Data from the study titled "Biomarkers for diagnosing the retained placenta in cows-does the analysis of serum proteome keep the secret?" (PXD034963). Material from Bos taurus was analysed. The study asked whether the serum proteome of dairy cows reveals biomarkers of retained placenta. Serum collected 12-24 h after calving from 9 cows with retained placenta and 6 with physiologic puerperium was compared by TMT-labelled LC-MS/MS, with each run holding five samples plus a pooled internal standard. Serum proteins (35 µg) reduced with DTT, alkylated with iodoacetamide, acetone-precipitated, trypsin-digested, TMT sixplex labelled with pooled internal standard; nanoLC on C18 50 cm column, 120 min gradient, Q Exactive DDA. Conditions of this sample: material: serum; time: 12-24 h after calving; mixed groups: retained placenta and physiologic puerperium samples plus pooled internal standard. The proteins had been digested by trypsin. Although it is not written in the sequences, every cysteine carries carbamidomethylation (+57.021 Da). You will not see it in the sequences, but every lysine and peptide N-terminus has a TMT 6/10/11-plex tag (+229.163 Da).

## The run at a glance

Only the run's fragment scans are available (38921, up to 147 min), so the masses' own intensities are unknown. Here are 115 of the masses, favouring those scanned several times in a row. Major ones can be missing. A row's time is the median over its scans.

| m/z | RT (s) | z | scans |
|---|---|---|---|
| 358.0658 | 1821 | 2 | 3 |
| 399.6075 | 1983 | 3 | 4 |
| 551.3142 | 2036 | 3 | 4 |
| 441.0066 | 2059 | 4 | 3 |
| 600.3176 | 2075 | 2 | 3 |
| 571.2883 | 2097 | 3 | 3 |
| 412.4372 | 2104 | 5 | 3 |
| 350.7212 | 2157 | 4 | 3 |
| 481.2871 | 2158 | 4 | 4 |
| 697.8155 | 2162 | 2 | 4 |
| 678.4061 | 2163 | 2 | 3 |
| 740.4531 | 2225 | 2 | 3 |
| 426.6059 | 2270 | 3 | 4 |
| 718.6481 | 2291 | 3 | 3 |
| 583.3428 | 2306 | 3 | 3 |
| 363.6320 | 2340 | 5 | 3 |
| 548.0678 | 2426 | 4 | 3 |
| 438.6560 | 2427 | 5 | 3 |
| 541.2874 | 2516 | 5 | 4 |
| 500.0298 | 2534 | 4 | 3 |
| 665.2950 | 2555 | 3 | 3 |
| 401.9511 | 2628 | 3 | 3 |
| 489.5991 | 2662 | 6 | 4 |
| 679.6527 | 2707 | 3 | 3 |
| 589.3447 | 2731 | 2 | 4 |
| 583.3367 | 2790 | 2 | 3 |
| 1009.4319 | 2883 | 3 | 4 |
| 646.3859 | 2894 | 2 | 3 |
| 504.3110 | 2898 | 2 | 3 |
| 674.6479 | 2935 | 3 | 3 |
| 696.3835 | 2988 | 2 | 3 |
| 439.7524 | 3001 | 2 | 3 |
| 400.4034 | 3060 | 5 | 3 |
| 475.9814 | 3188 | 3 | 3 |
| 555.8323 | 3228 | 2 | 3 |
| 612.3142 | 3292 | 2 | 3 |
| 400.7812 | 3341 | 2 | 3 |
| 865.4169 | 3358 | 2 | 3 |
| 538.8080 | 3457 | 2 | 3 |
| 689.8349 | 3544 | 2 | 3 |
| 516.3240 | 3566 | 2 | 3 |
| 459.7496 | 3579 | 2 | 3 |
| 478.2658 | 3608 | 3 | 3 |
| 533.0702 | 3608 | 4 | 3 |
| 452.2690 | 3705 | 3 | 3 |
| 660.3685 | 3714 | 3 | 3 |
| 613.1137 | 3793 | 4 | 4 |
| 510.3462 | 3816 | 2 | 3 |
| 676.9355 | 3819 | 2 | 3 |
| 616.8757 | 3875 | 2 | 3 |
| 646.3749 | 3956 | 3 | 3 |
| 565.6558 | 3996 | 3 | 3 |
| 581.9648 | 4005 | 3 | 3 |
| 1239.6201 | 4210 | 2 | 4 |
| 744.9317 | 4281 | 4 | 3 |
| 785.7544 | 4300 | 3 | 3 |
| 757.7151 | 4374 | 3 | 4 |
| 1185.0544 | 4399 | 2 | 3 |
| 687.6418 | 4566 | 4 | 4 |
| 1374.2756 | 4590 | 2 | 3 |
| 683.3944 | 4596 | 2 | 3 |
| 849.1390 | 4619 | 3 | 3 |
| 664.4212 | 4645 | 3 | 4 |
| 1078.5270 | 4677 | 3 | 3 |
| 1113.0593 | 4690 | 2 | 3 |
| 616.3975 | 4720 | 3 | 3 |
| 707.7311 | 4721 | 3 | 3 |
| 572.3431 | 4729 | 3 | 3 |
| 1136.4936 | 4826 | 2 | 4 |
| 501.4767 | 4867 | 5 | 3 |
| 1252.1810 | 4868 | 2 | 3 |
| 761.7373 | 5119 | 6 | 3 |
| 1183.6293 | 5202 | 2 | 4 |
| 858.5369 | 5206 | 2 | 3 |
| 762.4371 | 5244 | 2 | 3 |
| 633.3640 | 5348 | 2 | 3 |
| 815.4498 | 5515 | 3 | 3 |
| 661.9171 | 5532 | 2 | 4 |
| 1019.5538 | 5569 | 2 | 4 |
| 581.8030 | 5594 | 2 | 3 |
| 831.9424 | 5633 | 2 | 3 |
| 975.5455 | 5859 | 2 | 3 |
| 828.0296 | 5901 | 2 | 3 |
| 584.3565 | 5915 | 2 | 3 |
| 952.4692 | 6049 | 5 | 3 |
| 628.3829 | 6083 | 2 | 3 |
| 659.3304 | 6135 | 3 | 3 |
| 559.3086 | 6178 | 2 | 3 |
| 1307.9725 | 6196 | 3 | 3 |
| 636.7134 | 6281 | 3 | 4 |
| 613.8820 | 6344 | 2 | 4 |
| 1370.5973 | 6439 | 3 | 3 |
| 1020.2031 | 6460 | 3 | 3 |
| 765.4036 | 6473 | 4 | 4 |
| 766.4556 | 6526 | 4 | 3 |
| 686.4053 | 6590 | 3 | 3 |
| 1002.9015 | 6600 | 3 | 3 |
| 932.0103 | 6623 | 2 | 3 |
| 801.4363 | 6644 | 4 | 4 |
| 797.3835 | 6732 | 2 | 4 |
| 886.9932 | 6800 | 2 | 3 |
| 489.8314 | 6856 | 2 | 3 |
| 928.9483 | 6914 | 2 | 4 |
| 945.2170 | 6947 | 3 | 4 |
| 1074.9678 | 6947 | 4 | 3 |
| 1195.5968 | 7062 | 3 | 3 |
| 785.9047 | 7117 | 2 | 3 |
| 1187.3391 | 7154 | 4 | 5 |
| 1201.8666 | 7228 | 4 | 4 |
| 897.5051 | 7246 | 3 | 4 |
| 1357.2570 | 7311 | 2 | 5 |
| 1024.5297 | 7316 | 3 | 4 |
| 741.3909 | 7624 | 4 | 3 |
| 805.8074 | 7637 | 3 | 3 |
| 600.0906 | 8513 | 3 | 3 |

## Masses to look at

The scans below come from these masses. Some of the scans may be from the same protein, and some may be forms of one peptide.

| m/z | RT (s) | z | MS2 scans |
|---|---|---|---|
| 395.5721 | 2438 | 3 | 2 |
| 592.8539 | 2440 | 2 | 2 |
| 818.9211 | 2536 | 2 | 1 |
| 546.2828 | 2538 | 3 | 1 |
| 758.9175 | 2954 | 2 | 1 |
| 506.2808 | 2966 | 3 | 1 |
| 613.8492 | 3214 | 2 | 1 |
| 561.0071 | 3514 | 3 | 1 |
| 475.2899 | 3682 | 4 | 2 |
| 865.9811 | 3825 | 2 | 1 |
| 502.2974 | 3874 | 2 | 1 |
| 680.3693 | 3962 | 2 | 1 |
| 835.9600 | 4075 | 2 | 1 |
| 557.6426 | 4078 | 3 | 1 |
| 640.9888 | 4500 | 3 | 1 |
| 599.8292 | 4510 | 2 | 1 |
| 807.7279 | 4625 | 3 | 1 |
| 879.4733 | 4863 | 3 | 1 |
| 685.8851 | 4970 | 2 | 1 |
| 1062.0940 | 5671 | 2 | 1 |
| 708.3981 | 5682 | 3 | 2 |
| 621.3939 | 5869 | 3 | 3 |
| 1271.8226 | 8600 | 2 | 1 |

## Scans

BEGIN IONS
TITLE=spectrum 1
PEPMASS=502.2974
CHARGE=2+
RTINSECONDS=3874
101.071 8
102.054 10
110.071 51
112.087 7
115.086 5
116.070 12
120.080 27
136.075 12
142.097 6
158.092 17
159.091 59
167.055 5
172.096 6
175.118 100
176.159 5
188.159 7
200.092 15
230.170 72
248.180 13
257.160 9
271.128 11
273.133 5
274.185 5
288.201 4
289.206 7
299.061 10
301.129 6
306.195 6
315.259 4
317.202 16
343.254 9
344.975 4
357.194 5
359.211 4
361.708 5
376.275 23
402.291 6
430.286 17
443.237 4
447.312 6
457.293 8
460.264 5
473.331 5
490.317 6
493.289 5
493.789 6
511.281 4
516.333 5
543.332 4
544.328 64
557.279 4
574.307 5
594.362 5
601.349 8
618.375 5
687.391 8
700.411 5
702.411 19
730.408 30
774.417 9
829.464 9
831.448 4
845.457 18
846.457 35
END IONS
Interpretation: ETGGRVR, 90%
Source protein: Maltase-glucoamylase (MGAM, A0ABI0NWJ5)
What each peak is:
| m/z | ion |
|---|---|
| 175.118 | y1 |
| 274.185 | y2 |
| 430.286 | y3 |
| 544.328 | y5 |
| 359.211 | b1 |
| 460.264 | b2 |
| 574.307 | b4 |
| 730.408 | b5 |
| 829.464 | b6 |
| 158.092 | y1-NH3 |
| 257.160 | y2-NH3 |
| 357.194 | b5-NH3++ |
| 493.289 | precursor-H2O++ |
| 493.789 | precursor-NH3++ |
| 102.054 | imm(E) |
| 112.087 | imm(R-NH3) |
| 230.170 | intact tag |

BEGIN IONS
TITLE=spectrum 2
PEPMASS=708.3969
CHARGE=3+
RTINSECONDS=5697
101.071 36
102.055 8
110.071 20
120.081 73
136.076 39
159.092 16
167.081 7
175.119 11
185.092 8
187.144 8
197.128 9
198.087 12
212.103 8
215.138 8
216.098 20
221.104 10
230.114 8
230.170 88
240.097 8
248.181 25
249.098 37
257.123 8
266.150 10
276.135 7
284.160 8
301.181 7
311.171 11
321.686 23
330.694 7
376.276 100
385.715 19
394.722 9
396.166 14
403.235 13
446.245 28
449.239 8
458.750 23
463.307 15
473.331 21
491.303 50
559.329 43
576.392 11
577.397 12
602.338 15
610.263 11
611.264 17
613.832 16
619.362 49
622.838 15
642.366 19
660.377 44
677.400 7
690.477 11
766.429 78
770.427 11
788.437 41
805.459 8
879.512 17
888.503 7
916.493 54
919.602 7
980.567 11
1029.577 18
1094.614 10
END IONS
Interpretation: SELTQQLNTLFQDK, 99%
Source protein: Apolipoprotein A-IV (APOA4, Q32PJ2)
What each peak is:
| m/z | ion |
|---|---|
| 376.276 | y1 |
| 491.303 | y2 |
| 619.362 | y3 |
| 766.429 | y4 |
| 879.512 | y5 |
| 980.567 | y6 |
| 1094.614 | y7 |
| 446.245 | b2 |
| 559.329 | b3 |
| 660.377 | b4 |
| 788.437 | b5 |
| 916.493 | b6 |
| 1029.577 | b7 |
| 602.338 | y3-NH3 |
| 301.181 | y3-H2O++ |
| 642.366 | b4-H2O |
| 770.427 | b5-H2O |
| 888.503 | a6 |
| 187.144 | LT-CO internal |
| 197.128 | LT-H2O internal |
| 198.087 | NT-H2O internal |
| 212.103 | TQ-H2O internal |
| 215.138 | LT internal |
| 216.098 | NT internal |
| 230.114 | TQ internal |
| 257.123 | QQ internal |
| 276.135 | FQ internal |
| 101.071 | imm(Q) |
| 102.055 | imm(E) |
| 120.081 | imm(F) |
| 230.170 | intact tag |

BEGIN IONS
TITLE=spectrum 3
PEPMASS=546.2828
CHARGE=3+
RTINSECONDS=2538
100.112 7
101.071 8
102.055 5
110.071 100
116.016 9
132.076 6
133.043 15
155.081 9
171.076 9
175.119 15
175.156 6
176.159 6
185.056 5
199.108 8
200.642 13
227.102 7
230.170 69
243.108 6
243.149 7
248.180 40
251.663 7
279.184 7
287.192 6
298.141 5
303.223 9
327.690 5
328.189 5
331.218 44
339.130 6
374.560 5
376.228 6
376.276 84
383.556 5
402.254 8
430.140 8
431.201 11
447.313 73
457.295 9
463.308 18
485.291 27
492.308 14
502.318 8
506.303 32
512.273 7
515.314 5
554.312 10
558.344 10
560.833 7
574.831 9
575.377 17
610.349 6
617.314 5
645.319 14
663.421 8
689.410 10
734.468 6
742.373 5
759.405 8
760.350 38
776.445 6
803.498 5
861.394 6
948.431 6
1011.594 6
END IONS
Interpretation: TPGCDTSNQAK, 99%
Source protein: Pancreatic trypsin inhibitor (P00974)
What each peak is:
| m/z | ion |
|---|---|
| 376.276 | y1 |
| 447.313 | y2 |
| 575.377 | y3 |
| 689.410 | y4 |
| 776.445 | y5 |
| 331.218 | b1 |
| 485.291 | b3 |
| 645.319 | b4 |
| 760.350 | b5 |
| 861.394 | b6 |
| 948.431 | b7 |
| 558.344 | y3-NH3 |
| 303.223 | a1 |
| 457.295 | a3 |
| 430.140 | PGCD internal |
| 101.071 | imm(Q) |
| 133.043 | imm(C(cam)) |
| 230.170 | intact tag |

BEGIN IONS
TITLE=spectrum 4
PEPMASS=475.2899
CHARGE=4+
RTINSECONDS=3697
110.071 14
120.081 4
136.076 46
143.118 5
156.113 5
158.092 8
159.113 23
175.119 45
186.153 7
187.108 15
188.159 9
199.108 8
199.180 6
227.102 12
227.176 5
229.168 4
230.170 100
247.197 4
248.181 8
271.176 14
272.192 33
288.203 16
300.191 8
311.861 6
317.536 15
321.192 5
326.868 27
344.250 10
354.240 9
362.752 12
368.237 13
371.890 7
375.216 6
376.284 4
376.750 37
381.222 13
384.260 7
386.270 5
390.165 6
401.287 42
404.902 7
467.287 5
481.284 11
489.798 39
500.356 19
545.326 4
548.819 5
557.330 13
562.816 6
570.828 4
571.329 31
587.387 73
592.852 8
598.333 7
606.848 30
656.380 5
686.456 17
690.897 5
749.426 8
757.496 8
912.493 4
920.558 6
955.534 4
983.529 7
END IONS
Interpretation: SLILTRSTFAGSGK at M+2, 30%
Source protein: Maltase-glucoamylase (MGAM, A0ABI0NWJ5), if the peptide is right
What each peak is:
| m/z | ion |
|---|---|
| 983.529 | y8 |
| 757.496 | b5 |
| 120.081 | imm(F) |
| 230.170 | intact tag |

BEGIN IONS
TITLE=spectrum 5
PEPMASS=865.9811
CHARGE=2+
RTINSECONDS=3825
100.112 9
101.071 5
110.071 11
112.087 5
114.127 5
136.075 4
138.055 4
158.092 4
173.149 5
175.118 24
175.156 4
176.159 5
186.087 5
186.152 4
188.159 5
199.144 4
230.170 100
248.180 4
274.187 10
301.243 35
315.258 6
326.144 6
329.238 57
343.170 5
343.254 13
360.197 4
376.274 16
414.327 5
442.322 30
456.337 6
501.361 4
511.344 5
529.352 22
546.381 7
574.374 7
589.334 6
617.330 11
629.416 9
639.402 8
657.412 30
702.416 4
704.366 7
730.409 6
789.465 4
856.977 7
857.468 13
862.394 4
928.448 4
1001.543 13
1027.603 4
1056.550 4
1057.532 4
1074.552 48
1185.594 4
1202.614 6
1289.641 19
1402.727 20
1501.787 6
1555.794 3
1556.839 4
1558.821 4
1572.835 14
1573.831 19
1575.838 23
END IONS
Interpretation: INCIPDQSPTK, 90%
Source protein: Maltase-glucoamylase (MGAM, A0ABI0NWJ5)
What each peak is:
| m/z | ion |
|---|---|
| 376.274 | y1 |
| 574.374 | y3 |
| 789.465 | y5 |
| 1001.543 | y7 |
| 343.254 | b1 |
| 617.330 | b3 |
| 730.409 | b4 |
| 315.258 | a1 |
| 589.334 | a3 |
| 702.416 | a4 |
| 856.977 | precursor-H2O++ |
| 857.468 | precursor-NH3++ |
| 101.071 | imm(Q) |
| 230.170 | intact tag |

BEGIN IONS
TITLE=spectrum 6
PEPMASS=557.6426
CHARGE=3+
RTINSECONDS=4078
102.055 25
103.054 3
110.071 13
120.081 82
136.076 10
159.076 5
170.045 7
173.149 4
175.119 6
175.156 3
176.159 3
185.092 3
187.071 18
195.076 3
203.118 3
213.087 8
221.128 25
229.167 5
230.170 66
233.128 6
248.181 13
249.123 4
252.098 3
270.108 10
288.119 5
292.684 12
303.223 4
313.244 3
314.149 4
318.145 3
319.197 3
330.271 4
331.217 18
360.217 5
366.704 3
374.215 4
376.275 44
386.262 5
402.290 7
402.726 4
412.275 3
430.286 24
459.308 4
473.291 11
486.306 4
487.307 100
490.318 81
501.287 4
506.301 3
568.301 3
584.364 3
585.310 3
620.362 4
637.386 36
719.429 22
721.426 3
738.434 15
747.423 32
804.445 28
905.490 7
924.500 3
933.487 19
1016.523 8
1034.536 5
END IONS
Interpretation: TVGPYGETFNK, 99%
Source protein: Apolipoprotein A-IV (APOA4, Q32PJ2)
What each peak is:
| m/z | ion |
|---|---|
| 376.275 | y1 |
| 490.318 | y2 |
| 637.386 | y3 |
| 319.197 | y3++ |
| 738.434 | y4 |
| 924.500 | y6 |
| 331.217 | b1 |
| 430.286 | b2 |
| 487.307 | b3 |
| 584.364 | b4 |
| 747.423 | b5 |
| 804.445 | b6 |
| 933.487 | b7 |
| 1034.536 | b8 |
| 473.291 | y2-NH3 |
| 620.362 | y3-NH3 |
| 412.275 | b2-H2O |
| 1016.523 | b8-H2O |
| 303.223 | a1 |
| 402.290 | a2 |
| 459.308 | a3 |
| 719.429 | a5 |
| 905.490 | a7 |
| 159.076 | GE-CO internal |
| 187.071 | GE internal |
| 221.128 | TF-CO internal |
| 249.123 | TF internal |
| 270.108 | GET-H2O internal |
| 288.119 | GET internal |
| 318.145 | GPY internal |
| 102.055 | imm(E) |
| 120.081 | imm(F) |
| 136.076 | imm(Y) |
| 230.170 | intact tag |

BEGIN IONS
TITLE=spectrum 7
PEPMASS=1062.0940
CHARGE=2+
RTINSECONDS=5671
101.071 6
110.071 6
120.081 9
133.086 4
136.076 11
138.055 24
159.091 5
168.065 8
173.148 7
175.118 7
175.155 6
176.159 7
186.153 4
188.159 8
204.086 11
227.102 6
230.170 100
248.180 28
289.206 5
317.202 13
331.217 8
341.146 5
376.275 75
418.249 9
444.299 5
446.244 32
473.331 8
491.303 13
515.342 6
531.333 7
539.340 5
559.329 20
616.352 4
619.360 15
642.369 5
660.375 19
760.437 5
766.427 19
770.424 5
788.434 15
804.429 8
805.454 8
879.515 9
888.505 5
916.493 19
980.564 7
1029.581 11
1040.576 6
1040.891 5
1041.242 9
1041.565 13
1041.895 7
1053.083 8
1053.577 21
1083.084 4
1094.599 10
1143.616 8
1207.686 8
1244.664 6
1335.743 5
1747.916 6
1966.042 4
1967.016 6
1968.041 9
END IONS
The same neutral mass as scan 2, at another charge and at about the same time. The peaks in common include that scan's b7, y1, y2, y3, y4, y5, y6 and y7.
Interpretation: SELTQQLNTLFQDK, 99%
Source protein: Apolipoprotein A-IV (APOA4, Q32PJ2)
What each peak is:
| m/z | ion |
|---|---|
| 376.275 | y1 |
| 491.303 | y2 |
| 619.360 | y3 |
| 766.427 | y4 |
| 879.515 | y5 |
| 980.564 | y6 |
| 1094.599 | y7 |
| 1207.686 | y8 |
| 1335.743 | y9 |
| 317.202 | b1 |
| 446.244 | b2 |
| 559.329 | b3 |
| 660.375 | b4 |
| 788.434 | b5 |
| 916.493 | b6 |
| 1029.581 | b7 |
| 1143.616 | b8 |
| 1244.664 | b9 |
| 1747.916 | b13 |
| 642.369 | b4-H2O |
| 770.424 | b5-H2O |
| 289.206 | a1 |
| 418.249 | a2 |
| 531.333 | a3 |
| 760.437 | a5 |
| 1053.083 | precursor-H2O++ |
| 1053.577 | precursor-NH3++ |
| 101.071 | imm(Q) |
| 120.081 | imm(F) |
| 230.170 | intact tag |

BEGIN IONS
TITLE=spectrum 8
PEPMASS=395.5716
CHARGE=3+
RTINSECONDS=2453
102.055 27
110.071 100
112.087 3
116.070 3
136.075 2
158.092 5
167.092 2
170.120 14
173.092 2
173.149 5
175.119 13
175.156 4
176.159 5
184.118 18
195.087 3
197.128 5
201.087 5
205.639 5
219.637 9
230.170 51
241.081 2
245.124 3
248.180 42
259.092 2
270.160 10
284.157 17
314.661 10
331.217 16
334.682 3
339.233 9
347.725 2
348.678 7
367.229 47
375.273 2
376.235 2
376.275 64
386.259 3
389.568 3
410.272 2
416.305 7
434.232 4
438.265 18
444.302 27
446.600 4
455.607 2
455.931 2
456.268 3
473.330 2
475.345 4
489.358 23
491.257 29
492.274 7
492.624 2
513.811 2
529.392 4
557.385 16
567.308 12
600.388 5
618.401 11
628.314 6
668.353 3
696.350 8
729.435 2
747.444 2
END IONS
Interpretation: TLIHGATSR, 75%
What each peak is:
| m/z | ion |
|---|---|
| 175.119 | y1 |
| 434.232 | y4 |
| 491.257 | y5 |
| 628.314 | y6 |
| 314.661 | y6++ |
| 331.217 | b1 |
| 444.302 | b2 |
| 557.385 | b3 |
| 347.725 | b4++ |
| 376.235 | b5++ |
| 158.092 | y1-NH3 |
| 245.124 | y2-NH3 |
| 367.229 | b5-H2O++ |
| 416.305 | a2 |
| 529.392 | a3 |
| 389.568 | precursor-H2O+++ |
| 167.092 | HG-CO internal |
| 173.092 | AT internal |
| 195.087 | HG internal |
| 110.071 | imm(H) |
| 112.087 | imm(R-NH3) |
| 230.170 | intact tag |

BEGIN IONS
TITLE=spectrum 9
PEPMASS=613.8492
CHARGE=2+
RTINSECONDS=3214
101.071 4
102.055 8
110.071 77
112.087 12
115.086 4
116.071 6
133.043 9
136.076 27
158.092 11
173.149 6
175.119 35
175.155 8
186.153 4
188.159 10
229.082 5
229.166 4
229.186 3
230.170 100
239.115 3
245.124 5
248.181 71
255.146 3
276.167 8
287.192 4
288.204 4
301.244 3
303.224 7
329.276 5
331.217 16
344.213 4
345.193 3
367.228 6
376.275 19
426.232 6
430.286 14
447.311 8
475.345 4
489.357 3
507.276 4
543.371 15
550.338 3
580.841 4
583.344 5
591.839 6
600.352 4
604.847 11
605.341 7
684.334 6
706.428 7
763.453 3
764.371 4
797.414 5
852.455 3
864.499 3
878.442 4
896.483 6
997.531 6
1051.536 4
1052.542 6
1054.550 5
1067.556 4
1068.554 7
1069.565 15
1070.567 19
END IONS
Interpretation: SLIYGTTSR, 75%
What each peak is:
| m/z | ion |
|---|---|
| 175.119 | y1 |
| 684.334 | y6 |
| 797.414 | y7 |
| 430.286 | b2 |
| 543.371 | b3 |
| 706.428 | b4 |
| 763.453 | b5 |
| 864.499 | b6 |
| 158.092 | y1-NH3 |
| 245.124 | y2-NH3 |
| 604.847 | precursor-H2O++ |
| 605.341 | precursor-NH3++ |
| 112.087 | imm(R-NH3) |
| 136.076 | imm(Y) |
| 230.170 | intact tag |

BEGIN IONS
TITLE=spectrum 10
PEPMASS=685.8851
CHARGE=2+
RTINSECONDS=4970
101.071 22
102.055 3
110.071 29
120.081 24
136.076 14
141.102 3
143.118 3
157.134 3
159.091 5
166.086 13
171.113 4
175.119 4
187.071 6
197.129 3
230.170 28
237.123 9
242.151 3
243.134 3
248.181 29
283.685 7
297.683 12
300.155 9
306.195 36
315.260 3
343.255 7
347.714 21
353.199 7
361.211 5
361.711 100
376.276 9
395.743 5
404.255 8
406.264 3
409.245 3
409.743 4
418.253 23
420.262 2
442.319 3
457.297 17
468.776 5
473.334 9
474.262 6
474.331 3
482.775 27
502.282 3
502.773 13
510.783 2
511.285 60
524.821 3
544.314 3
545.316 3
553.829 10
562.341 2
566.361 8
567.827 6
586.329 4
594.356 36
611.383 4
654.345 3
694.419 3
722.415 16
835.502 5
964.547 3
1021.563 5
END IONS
Interpretation: LNHQLEGLAF, 99%
Source protein: Apolipoprotein A-IV (APOA4, Q32PJ2)
What each peak is:
| m/z | ion |
|---|---|
| 166.086 | y1 |
| 237.123 | y2 |
| 343.255 | b1 |
| 457.297 | b2 |
| 594.356 | b3 |
| 722.415 | b4 |
| 835.502 | b5 |
| 418.253 | b5++ |
| 964.547 | b6 |
| 482.775 | b6++ |
| 1021.563 | b7 |
| 511.285 | b7++ |
| 567.827 | b8++ |
| 409.245 | b5-H2O++ |
| 409.743 | b5-NH3++ |
| 474.262 | b6-NH3++ |
| 502.282 | b7-H2O++ |
| 502.773 | b7-NH3++ |
| 315.260 | a1 |
| 566.361 | a3 |
| 694.419 | a4 |
| 143.118 | GL-CO internal |
| 171.113 | GL internal |
| 187.071 | EG internal |
| 242.151 | QL internal |
| 243.134 | LE internal |
| 300.155 | LEG internal |
| 101.071 | imm(Q) |
| 102.055 | imm(E) |
| 110.071 | imm(H) |
| 120.081 | imm(F) |
| 230.170 | intact tag |

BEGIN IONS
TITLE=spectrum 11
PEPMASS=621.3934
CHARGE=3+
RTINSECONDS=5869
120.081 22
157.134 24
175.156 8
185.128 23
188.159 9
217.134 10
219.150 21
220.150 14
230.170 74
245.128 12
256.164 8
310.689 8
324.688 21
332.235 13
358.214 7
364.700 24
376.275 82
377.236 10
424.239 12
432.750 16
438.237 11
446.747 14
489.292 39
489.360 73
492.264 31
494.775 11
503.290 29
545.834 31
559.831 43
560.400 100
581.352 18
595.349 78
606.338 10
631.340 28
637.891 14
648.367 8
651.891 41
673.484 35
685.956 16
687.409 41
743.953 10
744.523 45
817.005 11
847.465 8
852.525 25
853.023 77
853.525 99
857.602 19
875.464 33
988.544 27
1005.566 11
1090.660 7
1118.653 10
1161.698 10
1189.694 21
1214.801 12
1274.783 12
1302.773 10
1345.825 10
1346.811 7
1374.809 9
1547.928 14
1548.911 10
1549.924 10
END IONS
Interpretation: FKHGFNLLAK, 75% / FKHGFNLALK, 15%
These differ by one swap of neighbours.
Source protein: Epidermal growth factor receptor kinase substrate 8 (EPS8, A0A3Q1M2P8), if the peptide is right
What each peak is (top candidate):
| m/z | ion |
|---|---|
| 376.275 | y1 |
| 560.400 | y3 |
| 673.484 | y4 |
| 377.236 | b1 |
| 1189.694 | b6 |
| 595.349 | b6++ |
| 1302.773 | b7 |
| 651.891 | b7++ |
| 743.953 | b9++ |
| 1161.698 | a6 |
| 1274.783 | a7 |
| 120.081 | imm(F) |
| 230.170 | intact tag |

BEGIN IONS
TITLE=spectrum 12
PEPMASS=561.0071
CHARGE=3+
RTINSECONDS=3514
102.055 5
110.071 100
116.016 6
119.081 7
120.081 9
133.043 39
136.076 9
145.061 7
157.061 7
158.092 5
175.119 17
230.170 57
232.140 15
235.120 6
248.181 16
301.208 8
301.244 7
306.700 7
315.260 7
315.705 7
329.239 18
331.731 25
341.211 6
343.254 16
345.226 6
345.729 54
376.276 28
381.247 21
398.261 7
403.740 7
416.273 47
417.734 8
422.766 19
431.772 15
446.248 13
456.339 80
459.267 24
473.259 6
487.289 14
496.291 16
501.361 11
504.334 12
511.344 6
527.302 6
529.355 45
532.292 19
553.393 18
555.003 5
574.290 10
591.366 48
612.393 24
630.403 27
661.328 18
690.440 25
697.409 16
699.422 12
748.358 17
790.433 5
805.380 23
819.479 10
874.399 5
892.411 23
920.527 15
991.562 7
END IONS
Interpretation: LLPHATEVSQK, 99%
Source protein: Apolipoprotein A-IV (APOA4, Q32PJ2)
What each peak is:
| m/z | ion |
|---|---|
| 376.276 | y1 |
| 504.334 | y2 |
| 591.366 | y3 |
| 819.479 | y5 |
| 920.527 | y6 |
| 343.254 | b1 |
| 456.339 | b2 |
| 553.393 | b3 |
| 345.729 | b4++ |
| 381.247 | b5++ |
| 431.772 | b6++ |
| 496.291 | b7++ |
| 422.766 | b6-H2O++ |
| 487.289 | b7-H2O++ |
| 315.260 | a1 |
| 555.003 | precursor-H2O+++ |
| 235.120 | PH internal |
| 102.055 | imm(E) |
| 110.071 | imm(H) |
| 230.170 | intact tag |

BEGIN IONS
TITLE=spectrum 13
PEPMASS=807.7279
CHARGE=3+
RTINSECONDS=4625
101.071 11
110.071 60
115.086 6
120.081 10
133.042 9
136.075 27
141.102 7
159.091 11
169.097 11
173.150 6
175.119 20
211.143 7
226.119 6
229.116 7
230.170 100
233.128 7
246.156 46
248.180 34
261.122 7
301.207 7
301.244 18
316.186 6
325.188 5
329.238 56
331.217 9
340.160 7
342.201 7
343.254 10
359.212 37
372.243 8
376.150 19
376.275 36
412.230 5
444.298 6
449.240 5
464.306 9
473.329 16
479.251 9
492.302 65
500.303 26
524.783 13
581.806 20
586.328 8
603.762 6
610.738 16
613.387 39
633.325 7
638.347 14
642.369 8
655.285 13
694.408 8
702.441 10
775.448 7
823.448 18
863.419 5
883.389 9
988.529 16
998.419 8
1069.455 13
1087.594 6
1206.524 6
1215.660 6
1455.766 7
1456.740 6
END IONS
Interpretation: AAQLPYDVQHADIDYMDAR, 99%
Source protein: Maltase-glucoamylase (MGAM, A0ABI0NWJ5)
What each peak is:
| m/z | ion |
|---|---|
| 175.119 | y1 |
| 246.156 | y2 |
| 655.285 | y5 |
| 883.389 | y7 |
| 998.419 | y8 |
| 1069.455 | y9 |
| 1206.524 | y10 |
| 603.762 | y10++ |
| 301.207 | b1 |
| 372.243 | b2 |
| 500.303 | b3 |
| 613.387 | b4 |
| 988.529 | b7 |
| 1087.594 | b8 |
| 1215.660 | b9 |
| 376.150 | PYD internal |
| 101.071 | imm(Q) |
| 110.071 | imm(H) |
| 136.075 | imm(Y) |
| 230.170 | intact tag |

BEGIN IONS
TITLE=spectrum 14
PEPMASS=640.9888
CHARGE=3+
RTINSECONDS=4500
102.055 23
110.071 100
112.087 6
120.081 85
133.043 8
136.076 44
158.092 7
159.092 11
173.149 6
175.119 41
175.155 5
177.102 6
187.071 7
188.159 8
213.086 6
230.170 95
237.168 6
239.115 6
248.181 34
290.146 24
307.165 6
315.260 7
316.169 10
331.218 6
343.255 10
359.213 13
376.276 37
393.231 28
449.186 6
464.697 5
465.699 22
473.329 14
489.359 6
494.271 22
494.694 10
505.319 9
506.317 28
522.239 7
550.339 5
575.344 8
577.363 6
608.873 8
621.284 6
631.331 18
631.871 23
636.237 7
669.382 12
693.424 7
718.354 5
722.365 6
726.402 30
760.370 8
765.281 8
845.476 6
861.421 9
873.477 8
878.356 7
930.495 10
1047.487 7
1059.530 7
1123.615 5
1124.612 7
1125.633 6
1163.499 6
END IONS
Interpretation: YLYGFGETEHTAFR at M+1, 99%
Source protein: Maltase-glucoamylase (MGAM, A0ABI0NWJ5)
What each peak is:
| m/z | ion |
|---|---|
| 175.119 | y1 |
| 494.271 | y4 |
| 631.331 | y5 |
| 316.169 | y5++ |
| 760.370 | y6 |
| 861.421 | y7 |
| 1047.487 | y9 |
| 393.231 | b1 |
| 506.317 | b2 |
| 669.382 | b3 |
| 726.402 | b4 |
| 873.477 | b5 |
| 930.495 | b6 |
| 1059.530 | b7 |
| 158.092 | y1-NH3 |
| 307.165 | y5-H2O++ |
| 845.476 | a5 |
| 187.071 | GE internal |
| 239.115 | HT internal |
| 102.055 | imm(E) |
| 110.071 | imm(H) |
| 112.087 | imm(R-NH3) |
| 120.081 | imm(F) |
| 136.076 | imm(Y) |
| 230.170 | intact tag |

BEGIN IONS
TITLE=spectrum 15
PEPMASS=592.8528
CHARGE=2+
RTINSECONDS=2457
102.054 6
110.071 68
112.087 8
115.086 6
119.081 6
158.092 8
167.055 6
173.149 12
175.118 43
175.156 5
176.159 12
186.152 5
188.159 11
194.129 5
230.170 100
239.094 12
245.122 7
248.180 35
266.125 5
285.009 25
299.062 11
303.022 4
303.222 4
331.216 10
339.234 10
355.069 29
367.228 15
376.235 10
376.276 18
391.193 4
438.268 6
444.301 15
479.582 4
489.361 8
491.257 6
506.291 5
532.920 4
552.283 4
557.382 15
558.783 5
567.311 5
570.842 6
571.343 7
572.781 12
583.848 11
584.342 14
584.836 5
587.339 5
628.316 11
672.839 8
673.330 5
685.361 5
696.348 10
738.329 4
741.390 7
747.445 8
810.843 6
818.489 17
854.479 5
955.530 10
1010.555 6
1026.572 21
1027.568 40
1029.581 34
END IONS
Interpretation: TLIHGATSR, 75%
What each peak is:
| m/z | ion |
|---|---|
| 175.118 | y1 |
| 491.257 | y5 |
| 628.316 | y6 |
| 741.390 | y7 |
| 854.479 | y8 |
| 331.216 | b1 |
| 444.301 | b2 |
| 557.382 | b3 |
| 376.235 | b5++ |
| 158.092 | y1-NH3 |
| 245.122 | y2-NH3 |
| 367.228 | b5-H2O++ |
| 303.222 | a1 |
| 583.848 | precursor-H2O++ |
| 584.342 | precursor-NH3++ |
| 266.125 | HGA internal |
| 110.071 | imm(H) |
| 112.087 | imm(R-NH3) |
| 230.170 | intact tag |

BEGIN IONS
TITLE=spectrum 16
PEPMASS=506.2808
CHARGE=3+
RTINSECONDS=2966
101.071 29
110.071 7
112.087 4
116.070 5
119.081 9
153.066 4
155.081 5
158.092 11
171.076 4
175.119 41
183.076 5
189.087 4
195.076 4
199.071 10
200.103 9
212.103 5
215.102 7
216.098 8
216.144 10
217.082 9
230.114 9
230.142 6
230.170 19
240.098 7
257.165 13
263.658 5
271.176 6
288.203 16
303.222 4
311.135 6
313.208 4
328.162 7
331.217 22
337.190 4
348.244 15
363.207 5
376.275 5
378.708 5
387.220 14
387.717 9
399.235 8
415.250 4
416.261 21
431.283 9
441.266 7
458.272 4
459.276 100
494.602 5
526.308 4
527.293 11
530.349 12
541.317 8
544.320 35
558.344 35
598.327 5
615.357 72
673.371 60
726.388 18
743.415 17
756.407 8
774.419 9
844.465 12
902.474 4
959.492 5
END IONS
Interpretation: TQVDTQAQQLR, 99%
Source protein: Apolipoprotein A-IV (APOA4, Q32PJ2)
What each peak is:
| m/z | ion |
|---|---|
| 175.119 | y1 |
| 288.203 | y2 |
| 416.261 | y3 |
| 544.320 | y4 |
| 615.357 | y5 |
| 743.415 | y6 |
| 844.465 | y7 |
| 959.492 | y8 |
| 331.217 | b1 |
| 459.276 | b2 |
| 558.344 | b3 |
| 673.371 | b4 |
| 774.419 | b5 |
| 902.474 | b6 |
| 158.092 | y1-NH3 |
| 271.176 | y2-NH3 |
| 399.235 | y3-NH3 |
| 526.308 | y4-H2O |
| 527.293 | y4-NH3 |
| 598.327 | y5-NH3 |
| 726.388 | y6-NH3 |
| 441.266 | b2-H2O |
| 541.317 | b3-NH3 |
| 756.407 | b5-H2O |
| 303.222 | a1 |
| 431.283 | a2 |
| 530.349 | a3 |
| 189.087 | DT-CO internal |
| 199.071 | DT-H2O internal |
| 200.103 | QA internal |
| 212.103 | TQ-H2O internal |
| 215.102 | VD internal |
| 217.082 | DT internal |
| 230.114 | TQ internal |
| 328.162 | QAQ internal |
| 101.071 | imm(Q) |
| 112.087 | imm(R-NH3) |
| 230.170 | intact tag |

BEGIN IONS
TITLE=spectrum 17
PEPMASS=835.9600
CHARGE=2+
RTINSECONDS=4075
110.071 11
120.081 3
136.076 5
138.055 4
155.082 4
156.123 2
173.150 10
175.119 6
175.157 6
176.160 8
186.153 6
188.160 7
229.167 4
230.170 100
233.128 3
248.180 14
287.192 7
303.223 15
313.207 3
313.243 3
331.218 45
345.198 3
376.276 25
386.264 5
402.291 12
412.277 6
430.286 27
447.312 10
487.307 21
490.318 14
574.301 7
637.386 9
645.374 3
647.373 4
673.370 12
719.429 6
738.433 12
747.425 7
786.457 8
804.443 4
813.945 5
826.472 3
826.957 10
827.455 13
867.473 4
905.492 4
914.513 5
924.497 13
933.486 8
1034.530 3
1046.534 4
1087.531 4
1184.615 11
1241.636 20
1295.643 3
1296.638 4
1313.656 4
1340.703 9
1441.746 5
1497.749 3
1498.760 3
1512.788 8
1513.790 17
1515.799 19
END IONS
The same neutral mass as scan 6, at another charge and at about the same time. The peaks in common include that scan's b6, b7, b8, y1, y2, y3, y4 and y6.
Interpretation: TVGPYGETFNK, 99%
Source protein: Apolipoprotein A-IV (APOA4, Q32PJ2)
What each peak is:
| m/z | ion |
|---|---|
| 376.276 | y1 |
| 490.318 | y2 |
| 637.386 | y3 |
| 738.433 | y4 |
| 867.473 | y5 |
| 924.497 | y6 |
| 1184.615 | y8 |
| 1241.636 | y9 |
| 1340.703 | y10 |
| 331.218 | b1 |
| 430.286 | b2 |
| 487.307 | b3 |
| 747.425 | b5 |
| 804.443 | b6 |
| 933.486 | b7 |
| 1034.530 | b8 |
| 1295.643 | b10 |
| 412.277 | b2-H2O |
| 303.223 | a1 |
| 402.291 | a2 |
| 719.429 | a5 |
| 905.492 | a7 |
| 826.957 | precursor-H2O++ |
| 155.082 | GP internal |
| 120.081 | imm(F) |
| 136.076 | imm(Y) |
| 230.170 | intact tag |
| 827.455 | precursor-H2O++ iso1 |
| 1296.638 | b10 iso1 |

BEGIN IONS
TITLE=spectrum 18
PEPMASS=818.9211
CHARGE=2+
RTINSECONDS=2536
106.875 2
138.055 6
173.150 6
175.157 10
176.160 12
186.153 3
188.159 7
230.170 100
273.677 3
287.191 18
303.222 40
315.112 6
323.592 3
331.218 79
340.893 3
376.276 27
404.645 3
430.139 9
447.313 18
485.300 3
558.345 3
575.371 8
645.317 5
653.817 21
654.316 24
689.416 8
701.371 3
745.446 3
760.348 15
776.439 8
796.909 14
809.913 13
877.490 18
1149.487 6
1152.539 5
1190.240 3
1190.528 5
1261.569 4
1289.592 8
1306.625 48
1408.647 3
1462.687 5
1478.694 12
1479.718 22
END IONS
The same neutral mass as scan 3, at another charge and at about the same time. Recurring here: scan 3's b1, b4, b5, y1, y2, y3, y4 and y5.
Interpretation: TPGCDTSNQAK, 99%
Source protein: Pancreatic trypsin inhibitor (P00974)
What each peak is:
| m/z | ion |
|---|---|
| 376.276 | y1 |
| 447.313 | y2 |
| 575.371 | y3 |
| 689.416 | y4 |
| 776.439 | y5 |
| 877.490 | y6 |
| 1152.539 | y8 |
| 1306.625 | y10 |
| 653.817 | y10++ |
| 331.218 | b1 |
| 645.317 | b4 |
| 760.348 | b5 |
| 1190.528 | b9 |
| 1261.569 | b10 |
| 558.345 | y3-NH3 |
| 1289.592 | y10-NH3 |
| 303.222 | a1 |
| 809.913 | precursor-H2O++ |
| 315.112 | PGC internal |
| 430.139 | PGCD internal |
| 230.170 | intact tag |
| 654.316 | y10++ iso1 |

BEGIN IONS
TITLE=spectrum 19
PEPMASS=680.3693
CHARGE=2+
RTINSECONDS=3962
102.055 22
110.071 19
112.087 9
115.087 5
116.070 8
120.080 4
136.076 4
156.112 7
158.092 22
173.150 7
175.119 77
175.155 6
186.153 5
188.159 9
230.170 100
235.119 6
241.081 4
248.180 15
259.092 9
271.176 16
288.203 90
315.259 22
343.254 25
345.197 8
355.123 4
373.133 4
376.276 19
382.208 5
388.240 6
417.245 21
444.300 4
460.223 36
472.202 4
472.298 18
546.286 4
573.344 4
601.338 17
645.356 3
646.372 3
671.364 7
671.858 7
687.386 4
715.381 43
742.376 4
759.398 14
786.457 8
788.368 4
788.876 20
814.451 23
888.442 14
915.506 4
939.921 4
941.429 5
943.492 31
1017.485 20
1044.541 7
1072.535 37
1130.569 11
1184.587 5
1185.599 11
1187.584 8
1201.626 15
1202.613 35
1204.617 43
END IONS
Interpretation: IEENVEELR, 99%
Source protein: Apolipoprotein A-IV (APOA4, Q32PJ2)
What each peak is:
| m/z | ion |
|---|---|
| 175.119 | y1 |
| 288.203 | y2 |
| 417.245 | y3 |
| 546.286 | y4 |
| 645.356 | y5 |
| 759.398 | y6 |
| 888.442 | y7 |
| 1017.485 | y8 |
| 343.254 | b1 |
| 472.298 | b2 |
| 601.338 | b3 |
| 715.381 | b4 |
| 814.451 | b5 |
| 943.492 | b6 |
| 1072.535 | b7 |
| 158.092 | y1-NH3 |
| 271.176 | y2-NH3 |
| 742.376 | y6-NH3 |
| 315.259 | a1 |
| 444.300 | a2 |
| 573.344 | a3 |
| 687.386 | a4 |
| 786.457 | a5 |
| 1044.541 | a7 |
| 671.364 | precursor-H2O++ |
| 671.858 | precursor-NH3++ |
| 241.081 | EE-H2O internal |
| 259.092 | EE internal |
| 355.123 | EEN-H2O internal |
| 373.133 | EEN internal |
| 472.202 | EENV internal |
| 102.055 | imm(E) |
| 112.087 | imm(R-NH3) |
| 230.170 | intact tag |

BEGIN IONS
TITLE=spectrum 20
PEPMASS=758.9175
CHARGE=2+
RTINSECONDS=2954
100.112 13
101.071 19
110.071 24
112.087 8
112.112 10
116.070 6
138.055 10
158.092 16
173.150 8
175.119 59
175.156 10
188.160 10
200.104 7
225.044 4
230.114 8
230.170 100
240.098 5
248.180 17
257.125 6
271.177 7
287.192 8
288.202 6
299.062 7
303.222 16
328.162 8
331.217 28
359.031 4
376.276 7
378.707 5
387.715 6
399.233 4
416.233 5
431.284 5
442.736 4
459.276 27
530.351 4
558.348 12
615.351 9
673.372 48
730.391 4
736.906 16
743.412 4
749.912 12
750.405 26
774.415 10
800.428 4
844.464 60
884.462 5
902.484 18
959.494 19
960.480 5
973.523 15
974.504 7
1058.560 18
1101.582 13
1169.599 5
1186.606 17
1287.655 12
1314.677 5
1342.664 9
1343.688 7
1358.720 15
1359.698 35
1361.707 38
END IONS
Same neutral mass as scan 16, in a different charge state and at about the same time. Recurring here: that scan's b5, b6, y1, y2, y5, y6, y7 and y8.
Interpretation: TQVDTQAQQLR, 99%
Source protein: Apolipoprotein A-IV (APOA4, Q32PJ2)
What each peak is:
| m/z | ion |
|---|---|
| 175.119 | y1 |
| 288.202 | y2 |
| 615.351 | y5 |
| 743.412 | y6 |
| 844.464 | y7 |
| 959.494 | y8 |
| 1058.560 | y9 |
| 1186.606 | y10 |
| 331.217 | b1 |
| 459.276 | b2 |
| 558.348 | b3 |
| 673.372 | b4 |
| 774.415 | b5 |
| 902.484 | b6 |
| 973.523 | b7 |
| 1101.582 | b8 |
| 158.092 | y1-NH3 |
| 271.177 | y2-NH3 |
| 399.233 | y3-NH3 |
| 1169.599 | y10-NH3 |
| 884.462 | b6-H2O |
| 303.222 | a1 |
| 431.284 | a2 |
| 530.351 | a3 |
| 749.912 | precursor-H2O++ |
| 750.405 | precursor-NH3++ |
| 200.104 | QA internal |
| 230.114 | TQ internal |
| 257.125 | QQ internal |
| 328.162 | QAQ internal |
| 101.071 | imm(Q) |
| 112.087 | imm(R-NH3) |
| 230.170 | intact tag |

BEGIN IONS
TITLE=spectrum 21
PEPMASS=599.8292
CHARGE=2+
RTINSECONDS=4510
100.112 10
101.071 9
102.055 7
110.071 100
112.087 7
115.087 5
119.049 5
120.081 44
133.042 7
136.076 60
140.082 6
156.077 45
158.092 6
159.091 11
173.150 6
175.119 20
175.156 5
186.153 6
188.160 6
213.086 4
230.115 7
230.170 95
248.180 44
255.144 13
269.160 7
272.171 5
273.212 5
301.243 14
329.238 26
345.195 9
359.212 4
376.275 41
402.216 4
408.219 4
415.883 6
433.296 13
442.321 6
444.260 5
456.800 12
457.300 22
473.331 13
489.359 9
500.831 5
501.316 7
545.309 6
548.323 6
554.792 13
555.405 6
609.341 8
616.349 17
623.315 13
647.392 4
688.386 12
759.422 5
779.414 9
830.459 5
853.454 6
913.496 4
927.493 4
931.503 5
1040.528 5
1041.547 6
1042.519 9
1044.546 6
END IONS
Interpretation: DVTAYFPR at M+1, 90%
Source protein: Maltase-glucoamylase (MGAM, A0ABI0NWJ5)
What each peak is:
| m/z | ion |
|---|---|
| 175.119 | y1 |
| 272.171 | y2 |
| 853.454 | y7 |
| 345.195 | b1 |
| 444.260 | b2 |
| 545.309 | b3 |
| 616.349 | b4 |
| 779.414 | b5 |
| 158.092 | y1-NH3 |
| 255.144 | y2-NH3 |
| 402.216 | y3-NH3 |
| 112.087 | imm(R-NH3) |
| 120.081 | imm(F) |
| 136.076 | imm(Y) |
| 230.170 | intact tag |

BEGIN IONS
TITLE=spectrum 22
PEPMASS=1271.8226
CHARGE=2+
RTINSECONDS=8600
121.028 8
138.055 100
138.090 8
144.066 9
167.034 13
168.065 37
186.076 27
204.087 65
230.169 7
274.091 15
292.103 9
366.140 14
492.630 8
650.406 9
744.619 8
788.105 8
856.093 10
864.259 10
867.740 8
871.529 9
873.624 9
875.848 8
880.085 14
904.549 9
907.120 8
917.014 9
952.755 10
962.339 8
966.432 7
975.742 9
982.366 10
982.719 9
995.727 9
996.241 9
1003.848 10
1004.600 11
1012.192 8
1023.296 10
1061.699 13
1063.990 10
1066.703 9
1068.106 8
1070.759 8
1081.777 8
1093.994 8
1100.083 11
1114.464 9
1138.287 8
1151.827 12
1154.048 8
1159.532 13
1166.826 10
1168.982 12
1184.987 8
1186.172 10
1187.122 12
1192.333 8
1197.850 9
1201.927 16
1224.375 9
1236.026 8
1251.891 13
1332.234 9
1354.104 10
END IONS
Interpretation: none found

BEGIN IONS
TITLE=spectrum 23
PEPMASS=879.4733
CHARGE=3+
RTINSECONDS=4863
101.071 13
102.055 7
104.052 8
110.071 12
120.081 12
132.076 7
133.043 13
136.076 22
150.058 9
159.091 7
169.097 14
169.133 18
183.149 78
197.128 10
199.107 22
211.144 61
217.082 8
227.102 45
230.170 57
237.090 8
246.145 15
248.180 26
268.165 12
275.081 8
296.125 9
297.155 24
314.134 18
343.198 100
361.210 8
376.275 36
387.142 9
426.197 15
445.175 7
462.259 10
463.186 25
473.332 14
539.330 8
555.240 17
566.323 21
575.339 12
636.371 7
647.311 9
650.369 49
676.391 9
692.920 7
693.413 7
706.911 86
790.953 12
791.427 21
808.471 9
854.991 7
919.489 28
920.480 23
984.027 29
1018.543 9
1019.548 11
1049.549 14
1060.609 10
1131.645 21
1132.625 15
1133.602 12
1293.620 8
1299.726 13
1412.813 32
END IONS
Interpretation: EKESQAPALPAQEEMPVPLGG, 99%
Source protein: Apolipoprotein A-IV (APOA4, Q32PJ2)
What each peak is:
| m/z | ion |
|---|---|
| 246.145 | y3 |
| 343.198 | y4 |
| 1060.609 | b5 |
| 1131.645 | b6 |
| 566.323 | b6++ |
| 1299.726 | b8 |
| 650.369 | b8++ |
| 1412.813 | b9 |
| 706.911 | b9++ |
| 790.953 | b11++ |
| 854.991 | b12++ |
| 984.027 | b14++ |
| 1049.549 | b15++ |
| 268.165 | PLG internal |
| 297.155 | QAP internal |
| 426.197 | PAQE internal |
| 555.240 | PAQEE internal |
| 101.071 | imm(Q) |
| 102.055 | imm(E) |
| 104.052 | imm(M) |
| 230.170 | intact tag |

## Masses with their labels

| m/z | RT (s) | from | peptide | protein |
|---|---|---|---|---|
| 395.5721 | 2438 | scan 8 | TLIHGATSR (uncertain) | - |
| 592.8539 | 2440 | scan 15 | TLIHGATSR (uncertain) | - |
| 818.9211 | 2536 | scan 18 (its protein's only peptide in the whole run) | TPGCDTSNQAK | Pancreatic trypsin inhibitor (P00974) (rests on one peptide) |
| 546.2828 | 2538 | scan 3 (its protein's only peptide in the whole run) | TPGCDTSNQAK | Pancreatic trypsin inhibitor (P00974) (rests on one peptide) |
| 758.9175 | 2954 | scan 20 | TQVDTQAQQLR | APOA4 |
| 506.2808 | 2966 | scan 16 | TQVDTQAQQLR | APOA4 |
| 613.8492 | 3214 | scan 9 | SLIYGTTSR (uncertain) | - |
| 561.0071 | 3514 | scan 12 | LLPHATEVSQK | APOA4 |
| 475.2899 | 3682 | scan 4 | SLILTRSTFAGSGK at M+2 (only a guess) | MGAM, if the peptide is right |
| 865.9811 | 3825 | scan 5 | INCIPDQSPTK | MGAM |
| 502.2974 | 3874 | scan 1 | ETGGRVR | MGAM |
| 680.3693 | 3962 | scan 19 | IEENVEELR | APOA4 |
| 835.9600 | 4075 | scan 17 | TVGPYGETFNK | APOA4 |
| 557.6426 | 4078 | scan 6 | TVGPYGETFNK | APOA4 |
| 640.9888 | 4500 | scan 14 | YLYGFGETEHTAFR at M+1 | MGAM |
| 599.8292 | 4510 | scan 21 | DVTAYFPR at M+1 | MGAM |
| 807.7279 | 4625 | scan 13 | AAQLPYDVQHADIDYMDAR | MGAM |
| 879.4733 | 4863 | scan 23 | EKESQAPALPAQEEMPVPLGG | APOA4 |
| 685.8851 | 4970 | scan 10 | LNHQLEGLAF | APOA4 |
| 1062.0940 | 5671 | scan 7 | SELTQQLNTLFQDK | APOA4 |
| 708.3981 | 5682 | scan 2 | SELTQQLNTLFQDK | APOA4 |
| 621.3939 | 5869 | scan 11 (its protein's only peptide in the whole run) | FKHGFNLLAK (uncertain) | EPS8, if the peptide is right (rests on one peptide) |
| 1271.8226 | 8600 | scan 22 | unassigned | - |

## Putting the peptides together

- Scans 1, 5, 13, 14 and 21: 5 peptides of Maltase-glucoamylase (MGAM, A0ABI0NWJ5). These scans cover residues 72-82, 374-392, 762-768, 1102-1115 and 1644-1651 of its 1850 residues. Scan 4 may belong here too.
- Scans 2, 6, 7, 10, 12, 16, 17, 19, 20 and 23: 7 peptides of Apolipoprotein A-IV (APOA4, Q32PJ2). These scans cover residues 52-65, 113-123, 144-154, 212-220, 234-243, 306-316 and 360-380 of its 380 residues.